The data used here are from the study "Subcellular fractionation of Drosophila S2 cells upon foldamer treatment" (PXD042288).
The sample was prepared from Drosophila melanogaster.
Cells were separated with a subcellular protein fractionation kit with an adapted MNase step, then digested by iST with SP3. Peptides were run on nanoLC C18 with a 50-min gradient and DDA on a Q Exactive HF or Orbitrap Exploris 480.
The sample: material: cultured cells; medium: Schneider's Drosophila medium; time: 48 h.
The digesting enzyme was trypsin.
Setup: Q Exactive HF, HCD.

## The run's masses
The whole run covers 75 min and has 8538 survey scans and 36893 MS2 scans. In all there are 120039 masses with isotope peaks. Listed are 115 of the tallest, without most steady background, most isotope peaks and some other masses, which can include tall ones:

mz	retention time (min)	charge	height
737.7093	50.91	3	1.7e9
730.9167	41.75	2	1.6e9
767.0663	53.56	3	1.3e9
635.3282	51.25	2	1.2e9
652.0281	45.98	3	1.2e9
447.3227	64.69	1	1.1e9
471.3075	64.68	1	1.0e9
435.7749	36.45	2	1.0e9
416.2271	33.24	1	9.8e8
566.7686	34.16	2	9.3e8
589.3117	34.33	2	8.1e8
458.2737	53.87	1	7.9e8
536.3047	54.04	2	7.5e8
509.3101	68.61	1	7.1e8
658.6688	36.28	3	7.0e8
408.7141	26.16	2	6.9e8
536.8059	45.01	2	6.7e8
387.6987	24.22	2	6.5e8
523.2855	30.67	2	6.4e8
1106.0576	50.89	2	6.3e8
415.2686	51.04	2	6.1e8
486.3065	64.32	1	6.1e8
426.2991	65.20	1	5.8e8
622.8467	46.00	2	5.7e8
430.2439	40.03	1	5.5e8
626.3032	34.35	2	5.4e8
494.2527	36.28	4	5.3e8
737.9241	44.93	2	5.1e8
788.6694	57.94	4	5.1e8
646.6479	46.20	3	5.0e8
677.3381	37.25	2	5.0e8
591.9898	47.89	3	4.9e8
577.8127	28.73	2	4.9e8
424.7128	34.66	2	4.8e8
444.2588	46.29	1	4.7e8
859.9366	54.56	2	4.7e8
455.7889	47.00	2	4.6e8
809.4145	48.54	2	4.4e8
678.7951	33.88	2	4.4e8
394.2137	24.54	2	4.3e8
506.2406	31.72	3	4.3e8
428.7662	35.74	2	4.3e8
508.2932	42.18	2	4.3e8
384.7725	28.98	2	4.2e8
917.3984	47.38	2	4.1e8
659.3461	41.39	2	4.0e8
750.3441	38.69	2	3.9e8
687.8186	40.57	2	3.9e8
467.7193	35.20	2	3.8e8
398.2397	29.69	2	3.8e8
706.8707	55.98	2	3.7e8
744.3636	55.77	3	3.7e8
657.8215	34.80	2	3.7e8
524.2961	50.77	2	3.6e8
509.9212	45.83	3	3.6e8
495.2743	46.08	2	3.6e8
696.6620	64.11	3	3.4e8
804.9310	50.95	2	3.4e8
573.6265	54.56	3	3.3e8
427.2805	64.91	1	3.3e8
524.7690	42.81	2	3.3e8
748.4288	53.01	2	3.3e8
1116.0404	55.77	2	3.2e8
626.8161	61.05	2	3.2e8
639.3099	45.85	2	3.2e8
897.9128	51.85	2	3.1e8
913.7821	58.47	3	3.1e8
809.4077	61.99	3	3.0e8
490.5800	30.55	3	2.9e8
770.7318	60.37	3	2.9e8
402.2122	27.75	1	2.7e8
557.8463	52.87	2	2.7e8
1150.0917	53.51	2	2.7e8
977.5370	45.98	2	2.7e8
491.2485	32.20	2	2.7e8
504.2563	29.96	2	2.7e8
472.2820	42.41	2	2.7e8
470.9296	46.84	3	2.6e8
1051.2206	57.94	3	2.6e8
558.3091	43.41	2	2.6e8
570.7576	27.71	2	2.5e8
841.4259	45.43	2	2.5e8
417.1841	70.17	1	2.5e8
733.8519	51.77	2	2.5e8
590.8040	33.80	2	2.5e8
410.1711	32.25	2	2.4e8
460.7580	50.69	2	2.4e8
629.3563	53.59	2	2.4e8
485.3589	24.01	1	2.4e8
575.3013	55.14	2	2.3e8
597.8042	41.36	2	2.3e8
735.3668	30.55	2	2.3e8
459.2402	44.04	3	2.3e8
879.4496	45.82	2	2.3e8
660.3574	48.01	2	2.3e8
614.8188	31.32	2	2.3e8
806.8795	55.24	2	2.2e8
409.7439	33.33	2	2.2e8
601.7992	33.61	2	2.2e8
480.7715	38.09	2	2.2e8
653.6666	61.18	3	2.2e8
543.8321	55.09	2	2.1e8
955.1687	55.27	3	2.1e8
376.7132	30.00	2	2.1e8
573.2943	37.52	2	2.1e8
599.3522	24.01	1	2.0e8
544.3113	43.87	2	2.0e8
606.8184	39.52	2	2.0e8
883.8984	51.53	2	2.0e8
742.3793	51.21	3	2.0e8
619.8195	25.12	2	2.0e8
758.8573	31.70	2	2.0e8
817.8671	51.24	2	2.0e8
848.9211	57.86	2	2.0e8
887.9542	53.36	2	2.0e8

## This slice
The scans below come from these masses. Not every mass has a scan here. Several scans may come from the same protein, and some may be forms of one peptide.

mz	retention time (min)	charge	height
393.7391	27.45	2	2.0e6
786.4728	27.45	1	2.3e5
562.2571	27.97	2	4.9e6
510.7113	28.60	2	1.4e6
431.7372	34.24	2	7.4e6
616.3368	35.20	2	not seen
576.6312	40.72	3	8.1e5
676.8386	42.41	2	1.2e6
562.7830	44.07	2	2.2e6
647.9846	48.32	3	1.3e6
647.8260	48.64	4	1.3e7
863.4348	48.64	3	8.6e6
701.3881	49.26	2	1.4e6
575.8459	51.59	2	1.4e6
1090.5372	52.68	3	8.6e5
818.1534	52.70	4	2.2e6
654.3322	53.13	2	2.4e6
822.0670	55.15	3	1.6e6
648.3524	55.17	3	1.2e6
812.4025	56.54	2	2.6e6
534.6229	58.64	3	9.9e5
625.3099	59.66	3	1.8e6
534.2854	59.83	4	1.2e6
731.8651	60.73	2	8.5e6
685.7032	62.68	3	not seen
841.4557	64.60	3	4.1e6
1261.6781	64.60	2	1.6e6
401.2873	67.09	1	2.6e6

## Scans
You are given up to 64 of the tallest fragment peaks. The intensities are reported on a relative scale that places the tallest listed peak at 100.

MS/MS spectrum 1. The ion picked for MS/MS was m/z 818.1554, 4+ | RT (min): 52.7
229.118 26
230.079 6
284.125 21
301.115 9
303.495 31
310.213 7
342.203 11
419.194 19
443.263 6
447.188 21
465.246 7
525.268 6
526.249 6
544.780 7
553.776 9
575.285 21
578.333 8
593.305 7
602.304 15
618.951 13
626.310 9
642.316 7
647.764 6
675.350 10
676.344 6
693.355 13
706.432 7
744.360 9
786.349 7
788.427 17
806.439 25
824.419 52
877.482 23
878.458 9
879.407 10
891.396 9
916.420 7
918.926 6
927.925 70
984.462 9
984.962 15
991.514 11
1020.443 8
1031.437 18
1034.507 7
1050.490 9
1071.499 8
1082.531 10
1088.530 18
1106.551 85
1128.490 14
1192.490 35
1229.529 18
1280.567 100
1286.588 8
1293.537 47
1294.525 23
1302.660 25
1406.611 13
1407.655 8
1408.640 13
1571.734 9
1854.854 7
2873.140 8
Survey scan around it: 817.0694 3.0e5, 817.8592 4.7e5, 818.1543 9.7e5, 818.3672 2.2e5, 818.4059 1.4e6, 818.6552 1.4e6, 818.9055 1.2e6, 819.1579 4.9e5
Interpretation: EVVHIDIANDPVLPADYKPDEDPTTYQSK
Confidence: 0.99
Ions assigned: 229.118 b2, 230.079 internal ND, 284.125 internal PAD, 301.115 internal AND, 310.213 internal PVL, 342.203 internal IDI, 447.188 internal PADY, 465.246 b4, 525.268 y4, 544.780 b10-18(2+), 553.776 b10(2+), 575.285 internal PADYK, 578.333 b5, 593.305 b11-18(2+), 602.304 b11(2+), 618.951 y16(3+), 626.310 y5, 675.350 b6-18, 693.355 b6, 788.427 b7-18, 806.439 b7, 824.419 y7, 877.482 b8, 879.407 y15(2+), 918.926 y16-18(2+), 927.925 y16(2+), 984.462 y17(2+), 984.962 y17(2+) 13C, 991.514 b9, 1050.490 y9-18, 1082.531 y19(2+), 1088.530 b10-18, 1106.551 b10, 1280.567 y11, 1302.660 b12, 1408.640 y12, 1571.734 y13, 1854.854 y16

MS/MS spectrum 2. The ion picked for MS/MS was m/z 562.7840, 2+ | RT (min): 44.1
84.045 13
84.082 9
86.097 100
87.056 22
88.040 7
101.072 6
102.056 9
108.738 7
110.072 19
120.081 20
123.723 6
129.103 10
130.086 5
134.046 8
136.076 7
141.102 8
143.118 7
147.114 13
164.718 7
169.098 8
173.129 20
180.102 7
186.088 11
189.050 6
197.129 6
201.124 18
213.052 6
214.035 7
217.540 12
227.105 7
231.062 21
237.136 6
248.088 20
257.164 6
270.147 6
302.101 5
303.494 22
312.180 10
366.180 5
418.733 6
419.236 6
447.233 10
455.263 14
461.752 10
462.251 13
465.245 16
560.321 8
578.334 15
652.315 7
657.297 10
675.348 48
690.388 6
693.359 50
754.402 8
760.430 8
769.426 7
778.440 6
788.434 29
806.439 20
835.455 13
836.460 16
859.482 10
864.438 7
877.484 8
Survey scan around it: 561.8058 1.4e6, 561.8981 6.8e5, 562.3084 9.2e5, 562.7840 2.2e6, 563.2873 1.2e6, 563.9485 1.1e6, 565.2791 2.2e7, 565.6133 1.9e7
Against scan 1, this peptide measures about 2145.04 Da lighter. The peaks in common include that scan's b4, b5, b6, b7 and b8.
Interpretation: EVVHIDIAND
Confidence: 0.99
Ions assigned: 84.045 imm. E-18, 86.097 imm. L/I, 87.056 imm. N, 88.040 imm. D, 102.056 a1, 110.072 imm. H, 134.046 y1, 186.088 internal AN, 201.124 a2, 231.062 y2-17, 237.136 internal VH, 248.088 y2, 302.101 y3-17, 366.180 internal HID, 447.233 b4-18, 465.245 b4, 560.321 b5-18, 578.334 b5, 675.348 b6-18, 693.359 b6, 788.434 b7-18, 806.439 b7, 859.482 b8-18, 877.484 b8

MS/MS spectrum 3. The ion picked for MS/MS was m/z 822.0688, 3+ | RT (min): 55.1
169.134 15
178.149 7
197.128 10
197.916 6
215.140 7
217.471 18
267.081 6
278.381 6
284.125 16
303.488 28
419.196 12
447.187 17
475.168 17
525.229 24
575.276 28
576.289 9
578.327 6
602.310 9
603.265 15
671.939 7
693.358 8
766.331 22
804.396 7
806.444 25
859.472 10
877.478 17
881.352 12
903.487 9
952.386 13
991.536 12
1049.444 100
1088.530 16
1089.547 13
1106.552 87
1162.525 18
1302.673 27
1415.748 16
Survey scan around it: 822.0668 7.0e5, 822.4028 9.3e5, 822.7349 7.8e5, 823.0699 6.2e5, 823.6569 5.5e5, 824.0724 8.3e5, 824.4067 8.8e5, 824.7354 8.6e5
Relative to scan 1, the neutral mass is about 805.41 Da lighter. Shared peaks include that scan's b5, b6, b7, b8, b9, b10, b11(2+) and b12. Shifted by that mass, divided by the ion's charge: that scan's y11 to 475.168 (y4 here), y13 to 766.331 (y6 here), y16 to 1049.444 (y9 here), y16(2+) to 525.229 (y9(2+) here).
Interpretation: EVVHIDIANDPVLPADYKPDED
Confidence: 0.99
Ions assigned: 169.134 internal PV-28, 197.128 internal PV, 284.125 internal PAD, 447.187 internal PADY, 475.168 y4, 525.229 y9(2+), 578.327 b5, 602.310 b11(2+), 603.265 y5, 693.358 b6, 766.331 y6, 806.444 b7, 859.472 b8-18, 877.478 b8, 881.352 y7, 952.386 y8, 991.536 b9, 1049.444 y9, 1088.530 b10-18, 1106.552 b10, 1162.525 y10, 1302.673 b12, 1415.748 b13

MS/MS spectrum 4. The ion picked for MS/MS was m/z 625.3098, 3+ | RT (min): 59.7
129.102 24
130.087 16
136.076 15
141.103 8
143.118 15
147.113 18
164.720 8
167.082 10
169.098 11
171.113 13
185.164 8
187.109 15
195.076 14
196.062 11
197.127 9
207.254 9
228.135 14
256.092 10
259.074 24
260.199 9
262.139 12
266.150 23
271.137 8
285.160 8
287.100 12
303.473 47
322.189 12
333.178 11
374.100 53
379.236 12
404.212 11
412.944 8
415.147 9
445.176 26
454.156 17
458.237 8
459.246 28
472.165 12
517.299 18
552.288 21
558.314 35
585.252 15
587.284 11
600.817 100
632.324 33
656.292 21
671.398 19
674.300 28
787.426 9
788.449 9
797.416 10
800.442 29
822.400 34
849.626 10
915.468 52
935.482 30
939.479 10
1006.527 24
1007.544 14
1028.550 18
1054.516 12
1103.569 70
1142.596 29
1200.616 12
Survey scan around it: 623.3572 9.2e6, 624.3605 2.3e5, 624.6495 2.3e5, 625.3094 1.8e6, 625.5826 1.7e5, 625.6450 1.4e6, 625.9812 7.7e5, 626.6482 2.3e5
Interpretation: EM(ox)DVAGLNLDEIVHFR
Confidence: 0.99
Ions assigned: 228.135 internal VAG, 259.074 b2-18, 322.189 y2, 374.100 b3-18, 458.237 y7(2+), 459.246 y3, 558.314 y4, 671.398 y5, 800.442 y6, 915.468 y7, 1028.550 y8, 1142.596 y9

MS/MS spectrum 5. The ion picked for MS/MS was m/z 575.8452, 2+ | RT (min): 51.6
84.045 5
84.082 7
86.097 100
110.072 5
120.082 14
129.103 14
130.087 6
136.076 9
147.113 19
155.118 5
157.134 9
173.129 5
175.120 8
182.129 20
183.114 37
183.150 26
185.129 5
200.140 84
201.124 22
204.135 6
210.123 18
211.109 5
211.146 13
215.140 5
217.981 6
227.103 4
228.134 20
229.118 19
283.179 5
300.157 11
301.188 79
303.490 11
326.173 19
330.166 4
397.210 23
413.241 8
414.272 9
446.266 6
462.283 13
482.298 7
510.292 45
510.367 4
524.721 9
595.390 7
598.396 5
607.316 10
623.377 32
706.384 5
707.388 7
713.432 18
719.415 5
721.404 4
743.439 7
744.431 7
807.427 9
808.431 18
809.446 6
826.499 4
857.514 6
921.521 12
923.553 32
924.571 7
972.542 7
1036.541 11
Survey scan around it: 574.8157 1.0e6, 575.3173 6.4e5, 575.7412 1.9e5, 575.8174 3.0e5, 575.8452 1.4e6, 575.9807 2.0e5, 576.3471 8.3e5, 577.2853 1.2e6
Interpretation: QVPIDALIPGK
Confidence: 0.99
Ions assigned: 84.045 imm. Q-17, 84.082 imm. K-17, 86.097 imm. L/I, 129.103 y1-18, 130.087 y1-17, 147.113 y1, 157.134 internal AL-28, 183.150 internal PI-28, 185.129 internal AL, 200.140 a2, 201.124 internal ID-28, 204.135 y2, 210.123 b2-18, 211.109 b2-17, 211.146 internal PI, 228.134 b2, 229.118 internal ID, 283.179 y3-18, 300.157 internal IDA, 301.188 y3, 326.173 internal PID, 397.210 internal PIDA, 413.241 internal IDAL, 414.272 y4, 462.283 y9(2+), 510.292 internal PIDAL, 598.396 y6, 607.316 b6-17, 623.377 internal PIDALI, 713.432 y7, 719.415 b7-18, 826.499 y8, 923.553 y9

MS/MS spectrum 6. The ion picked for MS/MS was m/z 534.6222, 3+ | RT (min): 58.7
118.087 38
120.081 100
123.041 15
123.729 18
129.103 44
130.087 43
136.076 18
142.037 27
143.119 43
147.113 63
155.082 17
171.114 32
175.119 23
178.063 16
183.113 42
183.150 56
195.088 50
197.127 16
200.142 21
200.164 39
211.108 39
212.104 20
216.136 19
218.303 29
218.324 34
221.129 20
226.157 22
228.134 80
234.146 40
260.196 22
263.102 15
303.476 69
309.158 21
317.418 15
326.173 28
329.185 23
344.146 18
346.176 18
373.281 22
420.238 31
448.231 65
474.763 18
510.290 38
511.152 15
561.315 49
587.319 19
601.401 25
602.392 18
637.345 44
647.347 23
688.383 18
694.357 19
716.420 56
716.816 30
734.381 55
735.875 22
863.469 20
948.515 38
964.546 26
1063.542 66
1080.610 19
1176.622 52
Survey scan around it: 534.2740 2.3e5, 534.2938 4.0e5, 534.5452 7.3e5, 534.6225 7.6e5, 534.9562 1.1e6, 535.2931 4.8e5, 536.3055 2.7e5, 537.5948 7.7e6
Interpretation: LNTPLDTLSHYLSK
Confidence: 0.99
Ions assigned: 129.103 y1-18, 130.087 y1-17, 136.076 imm. Y, 147.113 y1, 200.142 a2, 211.108 b2-17, 216.136 y2-18, 228.134 b2, 234.146 y2, 326.173 internal PLD, 329.185 b3, 474.763 y8(2+), 510.290 y4, 637.345 y11(2+), 647.347 y5, 734.381 y6, 735.875 y13-18(2+), 948.515 y8, 1063.542 y9, 1176.622 y10
Looks chimeric with: GHPGVIPPNSTLTFDVELLK, 4+, precursor 534.29. Ions: 195.088 b2, 260.196 y2, 373.281 y3, 448.231 b5, 561.315 b6, 716.420 y6

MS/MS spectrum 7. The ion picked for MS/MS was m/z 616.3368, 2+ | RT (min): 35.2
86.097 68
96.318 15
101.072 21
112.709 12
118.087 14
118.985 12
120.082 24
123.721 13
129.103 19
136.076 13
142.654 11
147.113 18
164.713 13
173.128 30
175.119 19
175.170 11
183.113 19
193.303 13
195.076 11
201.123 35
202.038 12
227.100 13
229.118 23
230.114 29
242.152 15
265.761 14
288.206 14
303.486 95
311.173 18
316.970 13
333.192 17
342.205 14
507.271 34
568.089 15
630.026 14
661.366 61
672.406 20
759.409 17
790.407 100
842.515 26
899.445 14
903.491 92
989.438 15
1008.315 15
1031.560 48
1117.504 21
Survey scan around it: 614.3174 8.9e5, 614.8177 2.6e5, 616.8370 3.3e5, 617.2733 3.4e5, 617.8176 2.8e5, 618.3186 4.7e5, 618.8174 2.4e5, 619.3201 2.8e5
Interpretation: VTQLETNLSAR
Confidence: 0.99
Ions assigned: 86.097 imm. L/I, 101.072 imm. Q, 173.128 a2, 175.119 y1, 183.113 b2-18, 201.123 b2, 230.114 internal TQ, 242.152 internal QL, 311.173 b3-18, 333.192 y3, 507.271 y9-18(2+), 661.366 y6, 790.407 y7, 903.491 y8, 1031.560 y9

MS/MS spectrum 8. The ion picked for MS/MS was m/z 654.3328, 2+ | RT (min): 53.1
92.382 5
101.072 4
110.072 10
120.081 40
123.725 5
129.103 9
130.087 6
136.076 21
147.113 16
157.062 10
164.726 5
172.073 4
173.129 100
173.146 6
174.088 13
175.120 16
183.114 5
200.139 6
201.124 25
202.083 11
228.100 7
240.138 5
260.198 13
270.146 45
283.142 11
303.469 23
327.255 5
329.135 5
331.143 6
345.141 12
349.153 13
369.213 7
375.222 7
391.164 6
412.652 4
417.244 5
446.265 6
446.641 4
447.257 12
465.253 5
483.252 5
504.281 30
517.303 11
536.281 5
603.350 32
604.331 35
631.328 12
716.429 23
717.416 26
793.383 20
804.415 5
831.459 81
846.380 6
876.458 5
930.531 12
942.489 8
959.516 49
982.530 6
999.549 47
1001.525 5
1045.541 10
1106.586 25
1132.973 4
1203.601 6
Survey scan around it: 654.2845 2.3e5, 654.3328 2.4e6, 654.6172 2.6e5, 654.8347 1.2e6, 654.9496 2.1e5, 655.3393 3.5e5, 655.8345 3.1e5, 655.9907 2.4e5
Interpretation: NSFQDLVSLER
Confidence: 0.99
Ions assigned: 101.072 imm. Q, 120.081 imm. F, 174.088 a2, 175.120 y1, 202.083 b2, 331.143 b3-18, 349.153 b3, 391.164 internal FQD, 417.244 y3, 504.281 y4, 603.350 y5, 716.429 y6, 831.459 y7, 942.489 y8-17, 959.516 y8, 1106.586 y9

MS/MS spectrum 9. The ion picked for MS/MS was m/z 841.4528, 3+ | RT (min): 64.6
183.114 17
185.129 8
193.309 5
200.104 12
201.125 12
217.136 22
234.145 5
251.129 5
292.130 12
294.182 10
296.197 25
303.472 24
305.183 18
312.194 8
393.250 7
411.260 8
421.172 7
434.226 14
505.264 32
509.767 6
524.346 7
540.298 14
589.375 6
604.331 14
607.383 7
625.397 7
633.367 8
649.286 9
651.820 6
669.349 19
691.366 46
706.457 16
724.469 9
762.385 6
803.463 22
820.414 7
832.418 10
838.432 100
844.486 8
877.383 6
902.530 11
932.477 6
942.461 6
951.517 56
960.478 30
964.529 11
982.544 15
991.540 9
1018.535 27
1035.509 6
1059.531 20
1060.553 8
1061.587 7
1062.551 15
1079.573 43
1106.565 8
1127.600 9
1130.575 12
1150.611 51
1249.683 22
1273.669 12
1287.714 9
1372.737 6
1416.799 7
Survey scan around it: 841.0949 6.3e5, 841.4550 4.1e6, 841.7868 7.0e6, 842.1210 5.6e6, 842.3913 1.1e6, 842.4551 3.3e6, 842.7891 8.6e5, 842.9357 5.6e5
Interpretation: VTLPLTVEEYQVAQLFSVAEASK
Confidence: 0.99
Ions assigned: 183.114 b2-18, 200.104 internal AQ, 201.125 b2, 234.145 y2, 292.130 internal YQ, 294.182 internal TLP-18, 296.197 b3-18, 305.183 y3, 312.194 internal TLP, 393.250 b4-18, 411.260 b4, 421.172 internal EYQ, 434.226 y4, 505.264 y5, 524.346 b5, 540.298 y10(2+), 604.331 y6, 607.383 b6-18, 625.397 b6, 669.349 internal PLTVEE, 691.366 y7, 706.457 b7-18, 724.469 b7, 762.385 y14-17(2+), 820.414 y8-18, 838.432 y8, 951.517 y9, 964.529 b9-18, 982.544 b9, 1062.551 y10-17, 1079.573 y10, 1127.600 b10-18, 1150.611 y11, 1249.683 y12, 1273.669 b11, 1372.737 b12

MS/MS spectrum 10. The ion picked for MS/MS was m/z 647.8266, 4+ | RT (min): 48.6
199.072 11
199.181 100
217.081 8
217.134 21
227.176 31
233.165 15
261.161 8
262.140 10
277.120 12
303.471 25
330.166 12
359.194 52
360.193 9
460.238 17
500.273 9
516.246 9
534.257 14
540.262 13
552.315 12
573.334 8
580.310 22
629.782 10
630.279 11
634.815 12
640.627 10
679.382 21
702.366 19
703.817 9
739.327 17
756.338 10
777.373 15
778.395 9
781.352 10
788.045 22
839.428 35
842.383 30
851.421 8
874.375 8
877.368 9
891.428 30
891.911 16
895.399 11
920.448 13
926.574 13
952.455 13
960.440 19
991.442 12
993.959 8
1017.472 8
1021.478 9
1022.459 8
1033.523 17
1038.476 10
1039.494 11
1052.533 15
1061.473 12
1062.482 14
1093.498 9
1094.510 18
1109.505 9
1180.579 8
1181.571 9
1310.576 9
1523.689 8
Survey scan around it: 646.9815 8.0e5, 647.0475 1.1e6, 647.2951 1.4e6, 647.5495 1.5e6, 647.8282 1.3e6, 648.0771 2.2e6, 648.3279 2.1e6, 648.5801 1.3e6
Interpretation: IIIDTLHVGDAGDSENVHELTPDK
Confidence: 0.99
Ions assigned: 199.072 internal DT-18, 199.181 a2, 217.081 internal DT, 227.176 b2, 262.140 y2, 330.166 internal IDT, 359.194 y3, 460.238 y4, 573.334 y5, 634.815 y11(2+), 640.627 y18(3+), 702.366 y6, 756.338 y14(2+), 788.045 y22(3+), 839.428 y7, 842.383 y16(2+), 891.911 y17(2+), 960.440 y18(2+), 1052.533 y9, 1181.571 y10

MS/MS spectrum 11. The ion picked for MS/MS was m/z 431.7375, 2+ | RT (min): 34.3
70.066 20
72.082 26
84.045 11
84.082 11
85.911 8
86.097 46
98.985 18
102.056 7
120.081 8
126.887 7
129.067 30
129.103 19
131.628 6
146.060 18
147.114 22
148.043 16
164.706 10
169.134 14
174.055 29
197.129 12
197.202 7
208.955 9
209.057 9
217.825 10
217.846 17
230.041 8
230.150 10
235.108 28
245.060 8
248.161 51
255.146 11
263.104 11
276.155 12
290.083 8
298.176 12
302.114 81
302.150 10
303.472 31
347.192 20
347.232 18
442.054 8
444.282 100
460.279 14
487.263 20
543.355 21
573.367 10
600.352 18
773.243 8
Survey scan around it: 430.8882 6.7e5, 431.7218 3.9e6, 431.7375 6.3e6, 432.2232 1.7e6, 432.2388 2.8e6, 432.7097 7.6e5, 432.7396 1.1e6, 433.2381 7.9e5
Interpretation: unknown

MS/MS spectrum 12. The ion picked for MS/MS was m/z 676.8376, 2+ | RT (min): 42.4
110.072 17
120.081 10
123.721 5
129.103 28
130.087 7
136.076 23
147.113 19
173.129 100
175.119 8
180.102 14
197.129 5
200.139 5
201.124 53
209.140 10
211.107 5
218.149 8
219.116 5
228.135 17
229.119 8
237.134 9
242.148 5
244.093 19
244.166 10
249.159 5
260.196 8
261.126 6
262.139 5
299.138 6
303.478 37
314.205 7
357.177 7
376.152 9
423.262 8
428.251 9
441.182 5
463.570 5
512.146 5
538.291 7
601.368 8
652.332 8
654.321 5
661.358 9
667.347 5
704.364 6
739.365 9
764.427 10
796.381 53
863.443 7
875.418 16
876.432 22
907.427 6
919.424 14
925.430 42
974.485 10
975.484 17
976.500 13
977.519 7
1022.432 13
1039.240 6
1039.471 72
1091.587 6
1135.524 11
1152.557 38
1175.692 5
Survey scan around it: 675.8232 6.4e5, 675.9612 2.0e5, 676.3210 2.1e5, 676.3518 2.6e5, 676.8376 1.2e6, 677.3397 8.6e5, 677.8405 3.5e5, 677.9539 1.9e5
Interpretation: SIINEGSNDYLK
Confidence: 0.99
Ions assigned: 129.103 y1-18, 130.087 y1-17, 136.076 imm. Y, 147.113 y1, 173.129 a2, 200.139 internal IN-28, 201.124 b2, 228.135 internal IN, 244.093 internal NE, 260.196 y2, 314.205 b3, 357.177 internal INE, 423.262 y3, 428.251 b4, 538.291 y4, 652.332 y5, 739.365 y6, 796.381 y7, 907.427 y8-18, 925.430 y8, 1039.471 y9, 1135.524 y10-17, 1152.557 y10

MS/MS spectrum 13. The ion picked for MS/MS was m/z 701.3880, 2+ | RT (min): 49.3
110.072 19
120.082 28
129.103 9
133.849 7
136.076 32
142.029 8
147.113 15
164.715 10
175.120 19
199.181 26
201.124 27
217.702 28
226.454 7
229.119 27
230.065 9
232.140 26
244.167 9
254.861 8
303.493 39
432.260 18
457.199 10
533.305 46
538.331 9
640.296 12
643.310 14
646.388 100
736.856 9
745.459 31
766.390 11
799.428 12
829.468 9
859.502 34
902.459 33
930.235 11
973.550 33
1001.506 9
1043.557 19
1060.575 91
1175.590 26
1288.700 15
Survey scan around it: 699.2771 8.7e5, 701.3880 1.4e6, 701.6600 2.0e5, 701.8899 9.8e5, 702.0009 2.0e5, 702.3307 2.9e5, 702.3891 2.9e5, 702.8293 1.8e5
Interpretation: LDISNNVITTVGR
Confidence: 0.99
Ions assigned: 175.120 y1, 201.124 a2, 229.119 b2, 232.140 y2, 432.260 y4, 533.305 y5, 640.296 b6-17, 646.388 y6, 745.459 y7, 859.502 y8, 973.550 y9, 1043.557 y10-17, 1060.575 y10, 1288.700 y12

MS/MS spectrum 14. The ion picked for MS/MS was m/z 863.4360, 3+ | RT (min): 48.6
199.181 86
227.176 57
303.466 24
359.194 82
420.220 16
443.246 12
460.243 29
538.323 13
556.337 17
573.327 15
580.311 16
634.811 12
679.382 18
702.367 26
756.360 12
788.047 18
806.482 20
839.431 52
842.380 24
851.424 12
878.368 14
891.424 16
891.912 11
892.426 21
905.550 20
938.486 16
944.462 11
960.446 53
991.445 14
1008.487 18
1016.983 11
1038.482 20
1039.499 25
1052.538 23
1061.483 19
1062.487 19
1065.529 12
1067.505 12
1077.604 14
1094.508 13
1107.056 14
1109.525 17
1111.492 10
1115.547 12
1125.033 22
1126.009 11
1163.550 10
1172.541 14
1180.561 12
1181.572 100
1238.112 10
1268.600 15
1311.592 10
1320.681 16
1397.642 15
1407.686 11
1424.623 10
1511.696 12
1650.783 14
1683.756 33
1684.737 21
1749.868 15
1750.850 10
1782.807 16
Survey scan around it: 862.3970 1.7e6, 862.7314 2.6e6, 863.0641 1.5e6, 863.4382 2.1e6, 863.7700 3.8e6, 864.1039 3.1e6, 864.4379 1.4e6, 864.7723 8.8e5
Same neutral mass as scan 10, at another charge and at about the same time. The peaks in common include that scan's y7, y9, y10, y11(2+), y16(2+), y17(2+), y18(2+) and y22(3+).
Interpretation: IIIDTLHVGDAGDSENVHELTPDK
Confidence: 0.99
Ions assigned: 199.181 a2, 227.176 b2, 359.194 y3, 420.220 y7(2+), 460.243 y4, 538.323 b5-18, 556.337 b5, 573.327 y5, 634.811 y11(2+), 702.367 y6, 756.360 y14(2+), 788.047 y22(3+), 806.482 b7, 839.431 y7, 842.380 y16(2+), 891.912 y17(2+), 905.550 b8, 938.486 y8, 960.446 y18(2+), 1008.487 b19(2+), 1016.983 y19(2+), 1052.538 y9, 1067.505 y20(2+), 1077.604 b10, 1107.056 b21-17(2+), 1115.547 b21(2+), 1125.033 y21(2+), 1163.550 y10-18, 1172.541 y22-18(2+), 1181.572 y10, 1238.112 y23(2+), 1268.600 y11, 1320.681 b13, 1407.686 b14, 1511.696 y14, 1650.783 b16, 1683.756 y16, 1749.868 b17, 1782.807 y17

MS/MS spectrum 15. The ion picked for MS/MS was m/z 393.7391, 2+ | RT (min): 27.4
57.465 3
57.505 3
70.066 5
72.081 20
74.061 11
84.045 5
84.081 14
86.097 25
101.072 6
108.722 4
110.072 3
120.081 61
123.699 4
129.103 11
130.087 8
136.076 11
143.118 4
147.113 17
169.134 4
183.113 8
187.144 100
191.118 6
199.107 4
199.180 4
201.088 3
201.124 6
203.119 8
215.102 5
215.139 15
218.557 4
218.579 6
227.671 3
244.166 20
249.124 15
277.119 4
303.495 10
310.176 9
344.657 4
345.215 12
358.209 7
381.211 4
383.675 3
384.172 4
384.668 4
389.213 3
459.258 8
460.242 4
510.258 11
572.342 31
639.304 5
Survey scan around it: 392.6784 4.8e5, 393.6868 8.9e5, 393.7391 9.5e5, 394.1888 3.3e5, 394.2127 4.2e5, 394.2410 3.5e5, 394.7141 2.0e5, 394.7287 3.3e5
Interpretation: TIITNPK
Confidence: 0.98
Ions assigned: 70.066 imm. P, 74.061 a1, 84.081 imm. K-17, 86.097 imm. L/I, 129.103 y1-18, 130.087 y1-17, 147.113 y1, 187.144 a2, 215.139 b2, 244.166 y2, 358.209 y3, 459.258 y4, 572.342 y5

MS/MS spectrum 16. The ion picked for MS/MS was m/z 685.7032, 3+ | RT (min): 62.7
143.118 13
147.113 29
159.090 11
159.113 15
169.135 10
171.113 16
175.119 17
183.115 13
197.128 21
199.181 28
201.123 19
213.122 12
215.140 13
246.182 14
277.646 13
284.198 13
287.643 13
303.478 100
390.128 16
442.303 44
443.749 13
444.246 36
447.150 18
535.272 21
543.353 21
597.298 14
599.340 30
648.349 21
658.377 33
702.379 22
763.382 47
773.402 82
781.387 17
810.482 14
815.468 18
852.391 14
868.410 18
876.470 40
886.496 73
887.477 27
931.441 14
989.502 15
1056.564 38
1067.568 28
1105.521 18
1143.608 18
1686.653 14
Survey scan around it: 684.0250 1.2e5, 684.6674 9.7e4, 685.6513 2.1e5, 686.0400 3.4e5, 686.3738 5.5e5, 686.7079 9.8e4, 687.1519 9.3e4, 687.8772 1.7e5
Interpretation: IGDVDGIESLGLLDDTPVVK
Confidence: 0.90
Ions assigned: 143.118 a2, 147.113 y1, 171.113 b2, 246.182 y2, 284.198 internal LGL, 442.303 y4, 443.749 y8(2+), 543.353 y5, 658.377 y6, 773.402 y7, 868.410 b9-18, 876.470 y17-18(2+), 886.496 y8

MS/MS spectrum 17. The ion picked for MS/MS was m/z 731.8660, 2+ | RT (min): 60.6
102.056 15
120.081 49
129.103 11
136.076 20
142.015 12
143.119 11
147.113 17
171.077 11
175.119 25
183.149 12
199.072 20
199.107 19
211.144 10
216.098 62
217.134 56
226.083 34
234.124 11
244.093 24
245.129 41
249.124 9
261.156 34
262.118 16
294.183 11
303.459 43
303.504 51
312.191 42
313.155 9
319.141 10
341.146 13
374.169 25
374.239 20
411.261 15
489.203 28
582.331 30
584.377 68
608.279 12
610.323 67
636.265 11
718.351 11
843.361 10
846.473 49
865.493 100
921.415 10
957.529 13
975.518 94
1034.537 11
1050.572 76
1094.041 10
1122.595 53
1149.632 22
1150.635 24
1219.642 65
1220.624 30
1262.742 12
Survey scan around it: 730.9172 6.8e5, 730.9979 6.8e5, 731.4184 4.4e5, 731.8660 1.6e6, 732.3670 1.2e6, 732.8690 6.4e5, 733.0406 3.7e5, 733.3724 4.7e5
Interpretation: NEPFEDFPLLGGK
Confidence: 0.99
Ions assigned: 102.056 imm. E, 120.081 imm. F, 129.103 y1-18, 147.113 y1, 183.149 internal PL-28, 211.144 internal PL, 216.098 a2, 217.134 internal PF-28, 226.083 b2-18, 244.093 b2, 245.129 internal PF, 261.156 y3, 313.155 a3, 341.146 b3, 374.169 internal EPF, 374.239 y4, 584.377 y6, 610.323 y11(2+), 636.265 internal PFEDF, 846.473 y8, 975.518 y9, 1122.595 y10, 1219.642 y11

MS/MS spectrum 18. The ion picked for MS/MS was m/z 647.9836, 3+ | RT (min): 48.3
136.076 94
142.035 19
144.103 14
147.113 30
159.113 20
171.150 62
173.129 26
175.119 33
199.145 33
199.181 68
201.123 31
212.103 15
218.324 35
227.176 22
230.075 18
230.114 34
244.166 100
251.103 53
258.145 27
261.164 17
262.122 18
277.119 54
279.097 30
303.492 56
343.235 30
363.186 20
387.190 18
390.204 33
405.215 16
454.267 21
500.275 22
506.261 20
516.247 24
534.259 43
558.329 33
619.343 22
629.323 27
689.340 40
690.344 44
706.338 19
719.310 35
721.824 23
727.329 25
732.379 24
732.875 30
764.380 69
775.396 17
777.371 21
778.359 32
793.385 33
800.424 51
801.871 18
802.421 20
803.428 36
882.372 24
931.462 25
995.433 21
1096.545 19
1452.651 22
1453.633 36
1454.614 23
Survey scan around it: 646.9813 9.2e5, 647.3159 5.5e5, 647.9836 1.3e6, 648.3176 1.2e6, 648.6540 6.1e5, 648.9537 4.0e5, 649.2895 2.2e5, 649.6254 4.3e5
Interpretation: no peptide assigned

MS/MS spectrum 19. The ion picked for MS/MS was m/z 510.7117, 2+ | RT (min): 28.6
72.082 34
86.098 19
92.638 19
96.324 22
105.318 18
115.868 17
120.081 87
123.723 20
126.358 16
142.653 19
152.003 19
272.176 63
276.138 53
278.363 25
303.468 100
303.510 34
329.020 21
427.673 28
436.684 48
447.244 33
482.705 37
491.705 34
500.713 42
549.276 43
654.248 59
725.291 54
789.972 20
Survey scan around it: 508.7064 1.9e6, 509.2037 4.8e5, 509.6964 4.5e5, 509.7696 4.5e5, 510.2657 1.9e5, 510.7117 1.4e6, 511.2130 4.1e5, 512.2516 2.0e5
Interpretation: unknown

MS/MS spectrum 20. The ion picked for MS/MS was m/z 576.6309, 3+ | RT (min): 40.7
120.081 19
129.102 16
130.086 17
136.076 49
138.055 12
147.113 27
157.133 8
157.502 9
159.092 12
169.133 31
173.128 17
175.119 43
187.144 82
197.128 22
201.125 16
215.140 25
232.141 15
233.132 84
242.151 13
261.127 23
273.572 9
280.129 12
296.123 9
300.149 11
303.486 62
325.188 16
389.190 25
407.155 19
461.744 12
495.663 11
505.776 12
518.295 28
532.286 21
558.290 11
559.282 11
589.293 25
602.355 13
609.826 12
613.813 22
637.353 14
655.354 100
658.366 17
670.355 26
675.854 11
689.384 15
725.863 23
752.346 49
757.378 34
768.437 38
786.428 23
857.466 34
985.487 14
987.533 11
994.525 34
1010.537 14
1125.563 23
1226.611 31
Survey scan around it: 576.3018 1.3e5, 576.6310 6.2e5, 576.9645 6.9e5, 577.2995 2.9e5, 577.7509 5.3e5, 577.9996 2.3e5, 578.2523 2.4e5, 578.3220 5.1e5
Interpretation: M(ox)LQLTDNQIHTIER
Confidence: 0.99
Ions assigned: 175.119 y1, 197.128 b2-64, 233.132 a2, 261.127 b2, 325.188 b3-64, 389.190 b3, 505.776 y8(2+), 518.295 y4, 613.813 y10(2+), 637.353 y5-18, 655.354 y5, 670.355 y11(2+), 725.863 y12-17(2+), 768.437 y6, 1010.537 y8, 1125.563 y9, 1226.611 y10

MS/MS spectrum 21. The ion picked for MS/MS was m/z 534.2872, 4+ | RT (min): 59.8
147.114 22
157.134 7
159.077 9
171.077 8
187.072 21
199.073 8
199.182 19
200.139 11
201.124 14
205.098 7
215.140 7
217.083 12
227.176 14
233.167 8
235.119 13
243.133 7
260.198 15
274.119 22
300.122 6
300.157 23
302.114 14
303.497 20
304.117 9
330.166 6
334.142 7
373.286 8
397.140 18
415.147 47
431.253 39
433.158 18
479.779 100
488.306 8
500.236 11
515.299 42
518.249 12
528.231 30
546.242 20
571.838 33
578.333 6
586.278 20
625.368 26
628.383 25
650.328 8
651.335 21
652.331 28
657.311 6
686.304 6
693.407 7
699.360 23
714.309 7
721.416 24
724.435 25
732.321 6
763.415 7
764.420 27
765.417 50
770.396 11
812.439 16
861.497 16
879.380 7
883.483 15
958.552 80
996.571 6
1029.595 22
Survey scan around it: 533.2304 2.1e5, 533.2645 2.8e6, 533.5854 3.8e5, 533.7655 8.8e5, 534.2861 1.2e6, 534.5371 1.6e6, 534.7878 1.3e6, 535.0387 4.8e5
Interpretation: ESTDLFGELLAPHVHDIIK
Confidence: 0.99
Ions assigned: 147.114 y1, 159.077 internal GE-28, 187.072 internal GE, 199.073 b2-18, 199.182 internal LL-28, 205.098 internal FG, 215.140 internal EL-28, 217.083 b2, 227.176 internal LL, 235.119 internal PH, 243.133 internal EL, 260.198 y2, 300.122 b3-18, 300.157 internal GEL, 304.117 internal STD, 330.166 internal TDL, 334.142 internal FGE, 373.286 y3, 415.147 b4-18, 431.253 y7(2+), 433.158 b4, 479.779 y8(2+), 488.306 y4, 515.299 y9(2+), 518.249 a5, 528.231 b5-18, 546.242 b5, 571.838 y10(2+), 586.278 internal PHVHD, 625.368 y5, 628.383 y11(2+), 699.360 internal PHVHDI, 721.416 y13(2+), 724.435 y6, 732.321 b7-18, 861.497 y7, 879.380 b8, 958.552 y8, 1029.595 y9

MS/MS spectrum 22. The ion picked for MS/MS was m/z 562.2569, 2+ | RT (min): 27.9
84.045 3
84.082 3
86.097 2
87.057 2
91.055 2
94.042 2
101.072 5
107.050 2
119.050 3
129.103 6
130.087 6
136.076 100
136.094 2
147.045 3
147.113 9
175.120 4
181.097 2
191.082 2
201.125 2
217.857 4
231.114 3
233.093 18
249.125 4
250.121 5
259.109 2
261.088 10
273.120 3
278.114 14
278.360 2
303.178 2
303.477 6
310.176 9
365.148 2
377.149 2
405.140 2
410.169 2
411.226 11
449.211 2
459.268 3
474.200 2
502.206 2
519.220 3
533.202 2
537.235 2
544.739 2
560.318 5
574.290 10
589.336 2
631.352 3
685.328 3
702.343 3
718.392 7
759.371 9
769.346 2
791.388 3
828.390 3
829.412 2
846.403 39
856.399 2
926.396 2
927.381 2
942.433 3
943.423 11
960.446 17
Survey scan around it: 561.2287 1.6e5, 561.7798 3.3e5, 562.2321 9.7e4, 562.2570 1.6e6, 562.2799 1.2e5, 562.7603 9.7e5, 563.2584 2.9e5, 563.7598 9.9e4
Interpretation: YNSGQYTYK
Confidence: 0.99
Ions assigned: 84.045 imm. Q-17, 84.082 imm. K-17, 87.057 imm. N, 101.072 imm. Q, 129.103 y1-18, 130.087 y1-17, 136.076 imm. Y, 147.113 y1, 250.121 a2, 261.088 b2-17, 273.120 internal SGQ, 278.114 b2, 310.176 y2, 365.148 b3, 405.140 b4-17, 411.226 y3, 533.202 b5-17, 574.290 y4, 685.328 y5-17, 702.343 y5, 759.371 y6, 828.390 y7-18, 846.403 y7, 942.433 y8-18, 943.423 y8-17, 960.446 y8

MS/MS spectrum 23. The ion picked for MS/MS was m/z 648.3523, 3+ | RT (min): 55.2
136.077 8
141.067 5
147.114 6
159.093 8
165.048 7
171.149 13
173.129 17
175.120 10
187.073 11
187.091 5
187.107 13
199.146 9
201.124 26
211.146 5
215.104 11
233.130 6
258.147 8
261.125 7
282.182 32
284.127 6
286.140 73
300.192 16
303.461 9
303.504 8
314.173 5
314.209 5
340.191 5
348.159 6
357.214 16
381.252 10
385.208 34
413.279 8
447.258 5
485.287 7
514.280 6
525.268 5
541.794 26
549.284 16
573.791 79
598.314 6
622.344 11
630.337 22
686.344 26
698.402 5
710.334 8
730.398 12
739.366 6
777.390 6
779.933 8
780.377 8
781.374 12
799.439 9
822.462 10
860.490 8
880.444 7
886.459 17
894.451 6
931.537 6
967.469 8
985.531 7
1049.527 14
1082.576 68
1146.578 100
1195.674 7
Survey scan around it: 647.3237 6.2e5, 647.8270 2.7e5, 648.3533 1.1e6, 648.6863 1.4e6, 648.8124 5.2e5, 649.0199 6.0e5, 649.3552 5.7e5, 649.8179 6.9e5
Interpretation: ADVVVSLLPYSLHGM(ox)VAR
Confidence: 0.99
Ions assigned: 136.077 imm. Y, 171.149 internal VV-28, 173.129 internal SL-28, 175.120 y1, 187.073 b2, 187.107 internal VS, 199.146 internal VV, 201.124 internal SL, 211.146 internal LP, 215.104 internal DV, 233.130 internal PY-28, 258.147 a3, 261.125 internal PY, 282.182 internal VSL-18, 286.140 b3, 300.192 internal VSL, 314.173 internal DVV, 314.209 internal SLL, 348.159 internal PYS, 357.214 a4, 385.208 b4, 413.279 internal VSLL, 485.287 y5-64, 525.268 y9(2+), 541.794 y10-64(2+), 549.284 y5, 573.791 y10(2+), 622.344 y6-64, 630.337 y11(2+), 686.344 y6, 730.398 y13(2+), 779.933 y14(2+), 799.439 y7, 822.462 y8-64, 886.459 y8, 985.531 y9-64, 1049.527 y9, 1082.576 y10-64, 1146.578 y10

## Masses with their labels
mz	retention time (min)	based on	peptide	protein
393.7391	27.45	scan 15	TIITNPK	vib
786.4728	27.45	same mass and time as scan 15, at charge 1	TIITNPK	vib
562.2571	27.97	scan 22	YNSGQYTYK	vib
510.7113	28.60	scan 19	no label	-
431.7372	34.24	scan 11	no label	-
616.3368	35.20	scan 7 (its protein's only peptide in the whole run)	VTQLETNLSAR	hook (rests on one peptide)
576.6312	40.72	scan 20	M(ox)LQLTDNQIHTIER	sli
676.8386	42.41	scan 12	SIINEGSNDYLK	sli
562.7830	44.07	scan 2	EVVHIDIAND	vib
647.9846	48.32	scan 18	no label	-
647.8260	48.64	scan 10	IIIDTLHVGDAGDSENVHELTPDK	vib
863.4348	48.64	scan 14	IIIDTLHVGDAGDSENVHELTPDK	vib
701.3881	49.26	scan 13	LDISNNVITTVGR	sli
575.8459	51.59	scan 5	QVPIDALIPGK	Alpha-aminoadipic semialdehyde synthase, mitochondrial (Q6NP53)
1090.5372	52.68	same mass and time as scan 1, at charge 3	EVVHIDIANDPVLPADYKPDEDPTTYQSK	vib
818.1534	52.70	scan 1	EVVHIDIANDPVLPADYKPDEDPTTYQSK	vib
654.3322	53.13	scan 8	NSFQDLVSLER	sli
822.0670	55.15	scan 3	EVVHIDIANDPVLPADYKPDED	vib
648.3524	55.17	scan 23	ADVVVSLLPYSLHGM(ox)VAR	Alpha-aminoadipic semialdehyde synthase, mitochondrial (Q6NP53)
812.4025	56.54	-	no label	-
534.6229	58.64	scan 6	LNTPLDTLSHYLSK	Alpha-aminoadipic semialdehyde synthase, mitochondrial (Q6NP53)
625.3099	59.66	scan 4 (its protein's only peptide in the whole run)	EM(ox)DVAGLNLDEIVHFR	Nup98-96 (rests on one peptide)
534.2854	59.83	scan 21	ESTDLFGELLAPHVHDIIK	Alpha-aminoadipic semialdehyde synthase, mitochondrial (Q6NP53)
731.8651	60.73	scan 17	NEPFEDFPLLGGK	vib
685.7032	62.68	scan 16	IGDVDGIESLGLLDDTPVVK	Alpha-aminoadipic semialdehyde synthase, mitochondrial (Q6NP53)
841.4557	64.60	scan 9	VTLPLTVEEYQVAQLFSVAEASK	vib
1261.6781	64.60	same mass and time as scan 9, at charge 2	VTLPLTVEEYQVAQLFSVAEASK	vib
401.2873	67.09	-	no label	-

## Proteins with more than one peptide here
- Scans 1, 2, 3, 9, 10, 14, 15, 17 and 22: 8 peptides of SD01527p (vib, Q8T3L2). These scans cover residues 8-30, 44-65, 101-107, 115-138 and 143-171 of its 272 residues.
- Scans 5, 6, 16, 21 and 23: 5 peptides of Alpha-aminoadipic semialdehyde synthase, mitochondrial (BEST:CK02318, Q6NP53). These scans cover residues 128-138, 445-463, 587-604 and 829-862 of its 964 residues.
- Scans 8, 12, 13 and 20: 4 peptides of Protein slit (sli, P24014). These scans cover residues 128-152, 177-189 and 1279-1290 of its 1504 residues.